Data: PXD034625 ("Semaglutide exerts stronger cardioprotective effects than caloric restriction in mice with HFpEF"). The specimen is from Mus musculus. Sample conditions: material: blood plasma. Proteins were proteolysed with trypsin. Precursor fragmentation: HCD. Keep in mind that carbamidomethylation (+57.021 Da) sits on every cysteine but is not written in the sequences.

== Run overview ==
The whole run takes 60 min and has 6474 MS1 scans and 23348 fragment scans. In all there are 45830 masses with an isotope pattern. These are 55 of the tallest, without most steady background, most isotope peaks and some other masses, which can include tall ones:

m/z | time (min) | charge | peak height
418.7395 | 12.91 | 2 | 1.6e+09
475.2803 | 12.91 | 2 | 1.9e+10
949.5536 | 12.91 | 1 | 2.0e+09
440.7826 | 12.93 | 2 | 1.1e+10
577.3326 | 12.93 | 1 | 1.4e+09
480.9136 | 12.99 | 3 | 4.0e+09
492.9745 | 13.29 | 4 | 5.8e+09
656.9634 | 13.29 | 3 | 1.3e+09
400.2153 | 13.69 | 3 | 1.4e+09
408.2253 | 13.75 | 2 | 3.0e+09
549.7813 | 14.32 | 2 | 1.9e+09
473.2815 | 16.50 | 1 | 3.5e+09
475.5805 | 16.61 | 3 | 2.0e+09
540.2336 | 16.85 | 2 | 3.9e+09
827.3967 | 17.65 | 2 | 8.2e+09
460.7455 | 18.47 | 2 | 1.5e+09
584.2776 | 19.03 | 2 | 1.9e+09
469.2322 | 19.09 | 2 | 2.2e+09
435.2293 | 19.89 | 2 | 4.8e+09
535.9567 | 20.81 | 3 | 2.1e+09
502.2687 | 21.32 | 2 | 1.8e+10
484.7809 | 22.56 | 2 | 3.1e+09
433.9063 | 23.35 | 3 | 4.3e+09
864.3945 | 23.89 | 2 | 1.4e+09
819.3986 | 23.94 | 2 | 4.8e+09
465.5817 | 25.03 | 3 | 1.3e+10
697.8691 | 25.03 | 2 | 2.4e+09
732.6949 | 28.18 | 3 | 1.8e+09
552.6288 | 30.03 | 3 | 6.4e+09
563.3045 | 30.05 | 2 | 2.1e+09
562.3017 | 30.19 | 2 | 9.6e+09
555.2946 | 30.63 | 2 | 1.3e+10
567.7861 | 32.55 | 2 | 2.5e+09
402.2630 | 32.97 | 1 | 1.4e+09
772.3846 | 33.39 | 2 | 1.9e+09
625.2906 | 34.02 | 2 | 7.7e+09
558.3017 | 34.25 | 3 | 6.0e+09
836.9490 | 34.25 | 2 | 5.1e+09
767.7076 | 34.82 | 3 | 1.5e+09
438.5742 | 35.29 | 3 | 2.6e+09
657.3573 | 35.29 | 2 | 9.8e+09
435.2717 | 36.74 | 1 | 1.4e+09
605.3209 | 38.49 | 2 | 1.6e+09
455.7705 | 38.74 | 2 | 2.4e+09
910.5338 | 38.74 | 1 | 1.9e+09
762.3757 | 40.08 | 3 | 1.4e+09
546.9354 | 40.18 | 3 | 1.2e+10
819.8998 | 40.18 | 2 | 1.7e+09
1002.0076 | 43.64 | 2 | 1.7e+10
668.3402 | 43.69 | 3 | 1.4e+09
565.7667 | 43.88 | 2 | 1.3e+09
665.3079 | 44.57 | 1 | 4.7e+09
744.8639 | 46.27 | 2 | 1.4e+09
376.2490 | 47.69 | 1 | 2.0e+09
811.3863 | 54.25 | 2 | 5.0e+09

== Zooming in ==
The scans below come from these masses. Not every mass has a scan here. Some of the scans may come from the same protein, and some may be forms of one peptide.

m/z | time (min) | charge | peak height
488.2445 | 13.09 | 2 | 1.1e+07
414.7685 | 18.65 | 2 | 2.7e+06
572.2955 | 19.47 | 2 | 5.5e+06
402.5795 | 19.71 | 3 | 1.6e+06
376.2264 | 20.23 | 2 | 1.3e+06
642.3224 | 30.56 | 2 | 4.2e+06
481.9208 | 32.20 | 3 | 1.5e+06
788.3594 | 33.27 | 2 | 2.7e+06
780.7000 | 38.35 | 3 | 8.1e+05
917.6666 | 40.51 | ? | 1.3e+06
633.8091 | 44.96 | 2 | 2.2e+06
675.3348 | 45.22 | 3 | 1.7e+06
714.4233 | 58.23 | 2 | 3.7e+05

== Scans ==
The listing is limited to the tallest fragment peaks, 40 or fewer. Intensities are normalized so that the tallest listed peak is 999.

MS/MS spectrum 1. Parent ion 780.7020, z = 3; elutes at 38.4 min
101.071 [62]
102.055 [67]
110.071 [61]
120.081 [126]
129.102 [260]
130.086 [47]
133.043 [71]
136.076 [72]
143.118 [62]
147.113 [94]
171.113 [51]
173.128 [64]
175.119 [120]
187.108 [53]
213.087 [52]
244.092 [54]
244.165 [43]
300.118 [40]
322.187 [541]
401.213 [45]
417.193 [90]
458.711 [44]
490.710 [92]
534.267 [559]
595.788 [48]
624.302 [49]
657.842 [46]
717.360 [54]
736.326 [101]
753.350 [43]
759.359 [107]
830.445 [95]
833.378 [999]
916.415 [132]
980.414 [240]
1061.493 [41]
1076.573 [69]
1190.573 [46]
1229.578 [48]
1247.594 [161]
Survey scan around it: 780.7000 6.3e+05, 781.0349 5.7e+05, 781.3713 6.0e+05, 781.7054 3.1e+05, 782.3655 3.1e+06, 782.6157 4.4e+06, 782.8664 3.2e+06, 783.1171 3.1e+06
Peak identities: 175.119 [y1 +R] | 322.187 [y2 +F] | 534.267 [y4 +PD] | 736.326 [y6 +SD] | 833.378 [y7 +P] | 417.193 [y7(2+)] | 980.414 [y8 +M[+15.9949]] | 490.710 [y8(2+)] | 187.108 [b2 +VS] | 717.360 [b6] | 830.445 [b7 +L] | 1190.573 [b11] | 595.788 [b11(2+)] | 1247.594 [b12 +G] | 624.302 [b12(2+)] | 916.415 [y8-64] | 458.711 [y8-64(2+)] | 1229.578 [b12-18] | 143.118 [int(GI-28)] | 171.113 [int(GI)] | 213.087 [int(DP)] | 244.092 [int(ADG)] | 300.118 [int(PSD)] | 102.055 [imm E] | 120.081 [imm F] | 133.043 [imm C(cam)]
Candidate: VSLKECLSSADGIM[+15.9949]PSDPDFR, 99%
From: Desmocollin-3 (Dsc3, P55850), a common contaminant

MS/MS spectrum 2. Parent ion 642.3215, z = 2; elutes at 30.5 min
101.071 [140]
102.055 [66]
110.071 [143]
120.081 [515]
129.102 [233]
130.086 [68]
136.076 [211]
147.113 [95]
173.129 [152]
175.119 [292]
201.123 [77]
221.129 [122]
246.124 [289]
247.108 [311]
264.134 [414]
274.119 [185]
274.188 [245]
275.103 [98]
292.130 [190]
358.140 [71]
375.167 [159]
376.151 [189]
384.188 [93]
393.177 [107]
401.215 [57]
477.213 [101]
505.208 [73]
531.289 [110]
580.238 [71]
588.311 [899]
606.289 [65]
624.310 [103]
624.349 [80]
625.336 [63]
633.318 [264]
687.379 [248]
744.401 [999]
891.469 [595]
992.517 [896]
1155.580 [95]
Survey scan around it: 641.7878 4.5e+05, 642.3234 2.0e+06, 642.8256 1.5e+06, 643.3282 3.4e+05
Peak identities: 175.119 [y1 +R] | 274.188 [y2 +V] | 531.289 [y5 +GAE] | 588.311 [y6 +G] | 687.379 [y7 +V] | 744.401 [y8 +G] | 891.469 [y9 +F] | 992.517 [y10 +T] | 1155.580 [y11 +Y] | 292.130 [b2 +QY] | 393.177 [b3 +T] | 274.119 [b2-18] | 275.103 [b2-17] | 375.167 [b3-18] | 376.151 [b3-17] | 580.238 [b5-17] | 101.071 [a1] | 264.134 [a2] | 633.318 [prec-18(2+)] | 102.055 [imm E] | 120.081 [imm F] | 136.076 [imm Y]
Candidate: QYTFGVGGAEVR, 99%
From: C-reactive protein (Crp, P14847)

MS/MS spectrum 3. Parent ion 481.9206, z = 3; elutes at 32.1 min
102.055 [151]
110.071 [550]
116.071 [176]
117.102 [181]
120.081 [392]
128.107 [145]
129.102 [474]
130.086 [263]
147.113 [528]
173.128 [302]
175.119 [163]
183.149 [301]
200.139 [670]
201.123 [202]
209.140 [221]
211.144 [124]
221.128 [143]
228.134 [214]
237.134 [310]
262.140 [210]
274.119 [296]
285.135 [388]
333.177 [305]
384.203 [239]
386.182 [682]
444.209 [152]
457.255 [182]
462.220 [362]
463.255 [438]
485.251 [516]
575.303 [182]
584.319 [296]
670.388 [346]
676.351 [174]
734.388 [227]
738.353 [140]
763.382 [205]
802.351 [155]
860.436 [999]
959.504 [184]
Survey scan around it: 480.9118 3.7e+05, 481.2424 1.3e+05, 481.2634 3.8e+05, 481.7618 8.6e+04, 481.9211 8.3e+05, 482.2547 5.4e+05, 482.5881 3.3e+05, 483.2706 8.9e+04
Peak identities: 147.113 [y1 +K] | 262.140 [y2 +D] | 333.177 [y3 +A] | 462.220 [y4 +E] | 575.303 [y5 +L] | 676.351 [y6 +T] | 763.382 [y7 +S] | 860.436 [y8 +P] | 959.504 [y9 +V] | 201.123 [b2 +VT] | 485.251 [b4 +FH] | 584.319 [b5 +V] | 129.102 [y1-18] | 130.086 [y1-17] | 444.209 [y4-18] | 173.128 [a2] | 457.255 [a4] | 209.140 [int(HV-28)] | 237.134 [int(HV)] | 285.135 [int(FH)] | 384.203 [int(FHV)] | 386.182 [int(TFH)] | 102.055 [imm E] | 110.071 [imm H] | 120.081 [imm F]
Candidate: VTFHVPSTLEADK, 99%
From: Desmocollin-3 (Dsc3, P55850), a common contaminant

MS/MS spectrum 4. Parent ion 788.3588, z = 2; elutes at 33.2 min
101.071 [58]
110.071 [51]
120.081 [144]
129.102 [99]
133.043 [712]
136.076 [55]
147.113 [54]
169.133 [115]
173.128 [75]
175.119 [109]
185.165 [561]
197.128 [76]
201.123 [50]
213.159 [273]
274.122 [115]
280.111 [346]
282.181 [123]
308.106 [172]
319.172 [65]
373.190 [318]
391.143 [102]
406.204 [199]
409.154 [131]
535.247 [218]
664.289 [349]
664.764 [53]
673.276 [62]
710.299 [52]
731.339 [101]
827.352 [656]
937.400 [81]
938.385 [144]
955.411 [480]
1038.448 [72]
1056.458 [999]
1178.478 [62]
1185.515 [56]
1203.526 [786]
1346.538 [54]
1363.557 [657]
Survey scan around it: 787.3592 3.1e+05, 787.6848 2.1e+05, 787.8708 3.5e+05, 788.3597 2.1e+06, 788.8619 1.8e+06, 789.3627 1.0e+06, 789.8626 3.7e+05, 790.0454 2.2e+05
Peak identities: 175.119 [y1 +R] | 319.172 [y3 +SG] | 406.204 [y4 +S] | 535.247 [y5 +E] | 664.289 [y6 +E] | 827.352 [y7 +Y] | 955.411 [y8 +Q] | 1056.458 [y9 +T] | 1203.526 [y10 +F] | 1363.557 [y11 +C] | 213.159 [b2 +VL] | 373.190 [b3 +C] | 937.400 [y8-18] | 938.385 [y8-17] | 1038.448 [y9-18] | 1185.515 [y10-18] | 1346.538 [y11-17] | 673.276 [y11-18(2+)] | 185.165 [a2] | 274.122 [int(LC)] | 280.111 [int(CF-28)] | 308.106 [int(CF)] | 391.143 [int(CFT-18)] | 409.154 [int(CFT)] | 101.071 [imm Q] | 120.081 [imm F] | 133.043 [imm C(cam)] | 136.076 [imm Y]
Candidate: VLCFTQYEESSGR, 99%
From: Properdin (Cfp, P11680)

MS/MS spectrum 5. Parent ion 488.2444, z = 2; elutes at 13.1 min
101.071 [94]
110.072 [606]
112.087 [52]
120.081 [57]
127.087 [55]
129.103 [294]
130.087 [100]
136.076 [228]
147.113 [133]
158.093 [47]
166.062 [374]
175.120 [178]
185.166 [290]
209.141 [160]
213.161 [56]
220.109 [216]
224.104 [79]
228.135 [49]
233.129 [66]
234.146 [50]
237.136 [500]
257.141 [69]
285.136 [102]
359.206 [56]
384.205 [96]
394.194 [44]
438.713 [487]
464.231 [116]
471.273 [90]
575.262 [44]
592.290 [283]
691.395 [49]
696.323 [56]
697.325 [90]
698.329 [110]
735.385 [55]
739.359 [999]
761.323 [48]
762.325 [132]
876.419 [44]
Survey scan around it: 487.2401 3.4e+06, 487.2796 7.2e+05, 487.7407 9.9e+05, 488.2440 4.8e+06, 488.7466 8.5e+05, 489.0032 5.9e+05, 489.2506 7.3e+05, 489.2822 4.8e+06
Peak identities: 175.120 [y1 +R] | 464.231 [y4 +GTM] | 592.290 [y5 +Q] | 739.359 [y6 +F] | 876.419 [y7 +H] | 438.713 [y7(2+)] | 237.136 [b2 +VH] | 384.205 [b3 +F] | 158.093 [y1-17] | 224.104 [y4-17(2+)] | 575.262 [y5-17] | 209.141 [a2] | 257.141 [int(HF-28)] | 285.136 [int(HF)] | 101.071 [imm Q] | 110.072 [imm H] | 112.087 [imm R-17] | 120.081 [imm F]
Candidate: VHFQGTMR, 99%
From: Angiotensinogen (Agt, P11859)

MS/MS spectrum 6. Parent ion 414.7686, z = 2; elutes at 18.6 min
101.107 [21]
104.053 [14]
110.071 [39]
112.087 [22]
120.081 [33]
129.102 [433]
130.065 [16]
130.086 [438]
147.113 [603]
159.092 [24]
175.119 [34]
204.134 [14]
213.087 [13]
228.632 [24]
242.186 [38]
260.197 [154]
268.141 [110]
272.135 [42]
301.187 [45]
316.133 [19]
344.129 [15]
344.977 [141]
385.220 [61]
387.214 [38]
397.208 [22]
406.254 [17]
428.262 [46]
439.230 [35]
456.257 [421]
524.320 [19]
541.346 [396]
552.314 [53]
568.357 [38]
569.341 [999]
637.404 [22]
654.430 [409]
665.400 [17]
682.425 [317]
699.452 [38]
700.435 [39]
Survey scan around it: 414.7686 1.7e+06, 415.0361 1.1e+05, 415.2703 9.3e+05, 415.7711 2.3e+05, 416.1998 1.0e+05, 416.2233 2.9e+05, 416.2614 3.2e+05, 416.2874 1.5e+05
Peak identities: 147.113 [y1 +K] | 260.197 [y2 +L] | 385.220 [b3 +RLD] | 456.257 [b4 +A] | 228.632 [b4(2+)] | 569.341 [b5 +L] | 682.425 [b6 +L] | 129.102 [y1-18] | 130.086 [y1-17] | 242.186 [y2-18] | 439.230 [b4-17] | 552.314 [b5-17] | 665.400 [b6-17] | 428.262 [a4] | 541.346 [a5] | 654.430 [a6] | 406.254 [prec-17(2+)] | 101.107 [imm K] | 112.087 [imm R-17]
Candidate: RLDALLK, 35%; else VREALLK, 15%
From: Terminal nucleotidyltransferase 5B (Tent5b, Q8C152), if the peptide is right

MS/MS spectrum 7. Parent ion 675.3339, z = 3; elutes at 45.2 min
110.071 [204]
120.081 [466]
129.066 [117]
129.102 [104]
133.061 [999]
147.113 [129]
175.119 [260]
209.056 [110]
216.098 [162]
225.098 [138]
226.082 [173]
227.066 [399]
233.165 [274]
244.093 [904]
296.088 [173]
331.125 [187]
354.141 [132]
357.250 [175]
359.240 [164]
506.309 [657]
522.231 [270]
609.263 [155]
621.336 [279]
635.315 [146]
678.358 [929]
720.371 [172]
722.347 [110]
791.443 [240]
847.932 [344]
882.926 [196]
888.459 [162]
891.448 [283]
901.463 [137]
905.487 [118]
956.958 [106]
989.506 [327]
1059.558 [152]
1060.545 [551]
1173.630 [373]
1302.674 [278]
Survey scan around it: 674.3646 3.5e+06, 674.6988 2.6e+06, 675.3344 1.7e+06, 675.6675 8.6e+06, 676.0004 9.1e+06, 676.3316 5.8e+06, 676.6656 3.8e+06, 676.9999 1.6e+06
Peak identities: 175.119 [y1 +R] | 359.240 [y3 +AL] | 506.309 [y4 +F] | 621.336 [y5 +D] | 678.358 [y6 +G] | 791.443 [y7 +L] | 905.487 [y8 +N] | 244.093 [b2 +DQ] | 331.125 [b3 +S] | 888.459 [y8-17] | 989.506 [y9-17] | 1059.558 [y10-18] | 1060.545 [y10-17] | 1173.630 [y11-17] | 1302.674 [y12-17] | 720.371 [y13-17(2+)] | 226.082 [b2-18] | 227.066 [b2-17] | 216.098 [a2] | 110.071 [imm H] | 120.081 [imm F]
Candidate: DQSPAS[-18.0106]HEIATNLGDFALR, 20%; else DQSPAS[-18.0106]HEIATNLGDFAIR, 20%; else DQSPASHEIAT[-18.0106]NLGDFALR, 20%; else DQSPASHE[-18.0106]IATNLGDFALR, 15%
From: Alpha-1-antitrypsin 1-4 (Serpina1d, Q00897), if the peptide is right

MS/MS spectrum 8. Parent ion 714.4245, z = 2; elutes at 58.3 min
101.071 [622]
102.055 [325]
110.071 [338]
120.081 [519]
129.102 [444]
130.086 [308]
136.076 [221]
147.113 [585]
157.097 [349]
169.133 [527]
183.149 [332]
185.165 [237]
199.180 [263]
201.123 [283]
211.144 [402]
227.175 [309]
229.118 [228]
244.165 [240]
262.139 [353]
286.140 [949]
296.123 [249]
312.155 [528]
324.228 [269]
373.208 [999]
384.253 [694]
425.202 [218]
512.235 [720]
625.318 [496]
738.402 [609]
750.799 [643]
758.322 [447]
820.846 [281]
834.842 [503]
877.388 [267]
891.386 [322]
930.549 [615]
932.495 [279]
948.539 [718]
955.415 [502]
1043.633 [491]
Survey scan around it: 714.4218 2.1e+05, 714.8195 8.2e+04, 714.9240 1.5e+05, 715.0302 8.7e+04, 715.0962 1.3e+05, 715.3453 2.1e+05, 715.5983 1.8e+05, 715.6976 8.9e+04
Peak identities: 147.113 [y1 +K] | 930.549 [y8] | 1043.633 [y9 +L] | 157.097 [b2 +VG] | 286.140 [b3 +E] | 130.086 [y1-17] | 129.102 [a2] | 102.055 [imm E]
Candidate: VGEVLN[+0.9840]SILLELK, 70%
From: Angiotensinogen (Agt, P11859), if the peptide is right

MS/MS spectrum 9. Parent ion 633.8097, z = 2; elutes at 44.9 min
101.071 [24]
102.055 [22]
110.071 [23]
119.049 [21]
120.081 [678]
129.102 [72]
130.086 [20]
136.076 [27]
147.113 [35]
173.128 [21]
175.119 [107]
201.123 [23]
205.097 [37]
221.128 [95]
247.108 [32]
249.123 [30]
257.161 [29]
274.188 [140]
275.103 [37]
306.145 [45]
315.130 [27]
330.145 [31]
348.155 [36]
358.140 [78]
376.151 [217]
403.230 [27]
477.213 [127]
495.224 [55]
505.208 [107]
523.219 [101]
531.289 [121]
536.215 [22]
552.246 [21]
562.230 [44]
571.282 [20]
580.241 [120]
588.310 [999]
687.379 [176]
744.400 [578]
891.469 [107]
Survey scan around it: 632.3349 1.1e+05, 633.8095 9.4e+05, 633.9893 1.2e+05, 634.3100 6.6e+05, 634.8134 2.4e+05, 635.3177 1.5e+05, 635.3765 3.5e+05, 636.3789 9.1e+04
Against scan 2, this peptide measures about 17.02 Da lighter. Recurring here: that scan's y1, y2, y5, y6, y7, y8 and y9. Shifted by that mass: that scan's b2 to 275.103, b3 to 376.151.
Peak identities: 175.119 [y1 +R] | 274.188 [y2 +V] | 403.230 [y3 +E] | 531.289 [y5 +GA] | 588.310 [y6 +G] | 687.379 [y7 +V] | 744.400 [y8 +G] | 891.469 [y9 +F] | 275.103 [b2 +[-17.0265]-QY] | 376.151 [b3 +T] | 523.219 [b4 +F] | 580.241 [b5 +G] | 257.161 [y2-17] | 571.282 [y6-17] | 358.140 [b3-18] | 505.208 [b4-18] | 562.230 [b5-18] | 247.108 [a2] | 348.155 [a3] | 495.224 [a4] | 552.246 [a5] | 205.097 [int(FG)] | 221.128 [int(TF-28)] | 249.123 [int(TF)] | 306.145 [int(TFG)] | 315.130 [int(GGAE)] | 101.071 [imm Q] | 102.055 [imm E] | 120.081 [imm F] | 136.076 [imm Y]
Candidate: [-17.0265]-QYTFGVGGAEVR, 99%
From: C-reactive protein (Crp, P14847)

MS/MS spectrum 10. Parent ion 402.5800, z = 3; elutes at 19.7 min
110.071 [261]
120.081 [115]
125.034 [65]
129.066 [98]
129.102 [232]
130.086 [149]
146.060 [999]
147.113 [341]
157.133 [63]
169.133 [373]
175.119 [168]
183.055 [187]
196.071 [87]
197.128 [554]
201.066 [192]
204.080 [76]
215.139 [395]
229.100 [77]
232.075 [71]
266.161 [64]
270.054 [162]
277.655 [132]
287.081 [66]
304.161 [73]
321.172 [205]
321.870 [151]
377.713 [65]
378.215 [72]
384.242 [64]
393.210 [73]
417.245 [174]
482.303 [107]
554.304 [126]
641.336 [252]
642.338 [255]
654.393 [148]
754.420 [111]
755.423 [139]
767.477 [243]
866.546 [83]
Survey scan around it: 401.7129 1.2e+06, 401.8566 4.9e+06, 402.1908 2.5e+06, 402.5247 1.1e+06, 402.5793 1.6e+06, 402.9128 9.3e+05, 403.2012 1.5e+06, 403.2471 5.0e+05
Peak identities: 147.113 [y1 +K] | 654.393 [y5] | 767.477 [y6 +I] | 384.242 [y6(2+)] | 866.546 [y7 +V] | 482.303 [y8(2+) +P] | 321.870 [y8(3+)] | 129.102 [y1-18] | 130.086 [y1-17] | 215.139 [a2] | 110.071 [imm H]
Candidate: EIPVILEHKK, 85%
From: Desmocollin-3 (Dsc3, P55850), a common contaminant

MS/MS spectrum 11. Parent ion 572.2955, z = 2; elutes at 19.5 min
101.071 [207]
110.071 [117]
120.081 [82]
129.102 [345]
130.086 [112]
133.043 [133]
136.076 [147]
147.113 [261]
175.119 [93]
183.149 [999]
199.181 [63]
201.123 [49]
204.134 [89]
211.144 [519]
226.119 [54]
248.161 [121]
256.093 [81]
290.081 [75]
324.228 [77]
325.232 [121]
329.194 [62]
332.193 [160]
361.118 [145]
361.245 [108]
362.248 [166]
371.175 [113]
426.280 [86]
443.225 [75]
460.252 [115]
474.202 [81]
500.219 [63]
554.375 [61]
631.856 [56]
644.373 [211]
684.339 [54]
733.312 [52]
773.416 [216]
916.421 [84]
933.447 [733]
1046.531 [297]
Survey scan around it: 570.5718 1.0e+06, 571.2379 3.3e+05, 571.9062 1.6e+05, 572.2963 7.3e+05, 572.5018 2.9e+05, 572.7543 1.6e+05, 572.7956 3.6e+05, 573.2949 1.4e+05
Peak identities: 147.113 [y1 +K] | 332.193 [y3 +GQ] | 460.252 [y4 +Q] | 644.373 [y6 +AL] | 773.416 [y7 +E] | 933.447 [y8 +C] | 1046.531 [y9 +L] | 211.144 [b2 +PL] | 371.175 [b3 +C] | 500.219 [b4 +E] | 684.339 [b6 +AL] | 129.102 [y1-18] | 130.086 [y1-17] | 443.225 [y4-17] | 916.421 [y8-17] | 183.149 [a2] | 290.081 [int(CE)] | 361.118 [int(CEA)] | 474.202 [int(LCEA)] | 101.071 [imm Q] | 133.043 [imm C(cam)]
Candidate: PLCEALQGQK, 99%
From: Properdin (Cfp, P11680)

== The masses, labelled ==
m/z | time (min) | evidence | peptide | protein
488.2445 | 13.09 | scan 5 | VHFQGTMR | Agt
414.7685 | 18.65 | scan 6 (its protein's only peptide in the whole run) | RLDALLK (only a guess) | Tent5b, if the peptide is right (rests on one peptide)
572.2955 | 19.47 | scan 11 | PLCEALQGQK | Cfp
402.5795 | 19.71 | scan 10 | EIPVILEHKK | Dsc3, a contaminant
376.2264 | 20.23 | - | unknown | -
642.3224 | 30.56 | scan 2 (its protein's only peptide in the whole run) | QYTFGVGGAEVR | Crp (rests on one peptide)
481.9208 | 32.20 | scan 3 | VTFHVPSTLEADK | Dsc3, a contaminant
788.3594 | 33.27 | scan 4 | VLCFTQYEESSGR | Cfp
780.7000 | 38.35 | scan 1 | VSLKECLSSADGIM[+15.9949]PSDPDFR | Dsc3, a contaminant
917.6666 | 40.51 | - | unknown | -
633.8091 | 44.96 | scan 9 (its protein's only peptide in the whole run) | [-17.0265]-QYTFGVGGAEVR | Crp (rests on one peptide)
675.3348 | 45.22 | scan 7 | DQSPAS[-18.0106]HEIATNLGDFALR (only a guess) | Serpina1d, if the peptide is right
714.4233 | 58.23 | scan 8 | VGEVLN[+0.9840]SILLELK (uncertain) | Agt, if the peptide is right

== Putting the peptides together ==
- Scans 1, 3 and 10: 3 peptides of Desmocollin-3 (Dsc3, P55850), a common contaminant. These scans cover residues 35-47, 52-72 and 108-117 of its 896 residues.
- Scans 4 and 11: 2 peptides of Properdin (Cfp, P11680). These scans cover residues 26-38 and 432-441 of its 464 residues.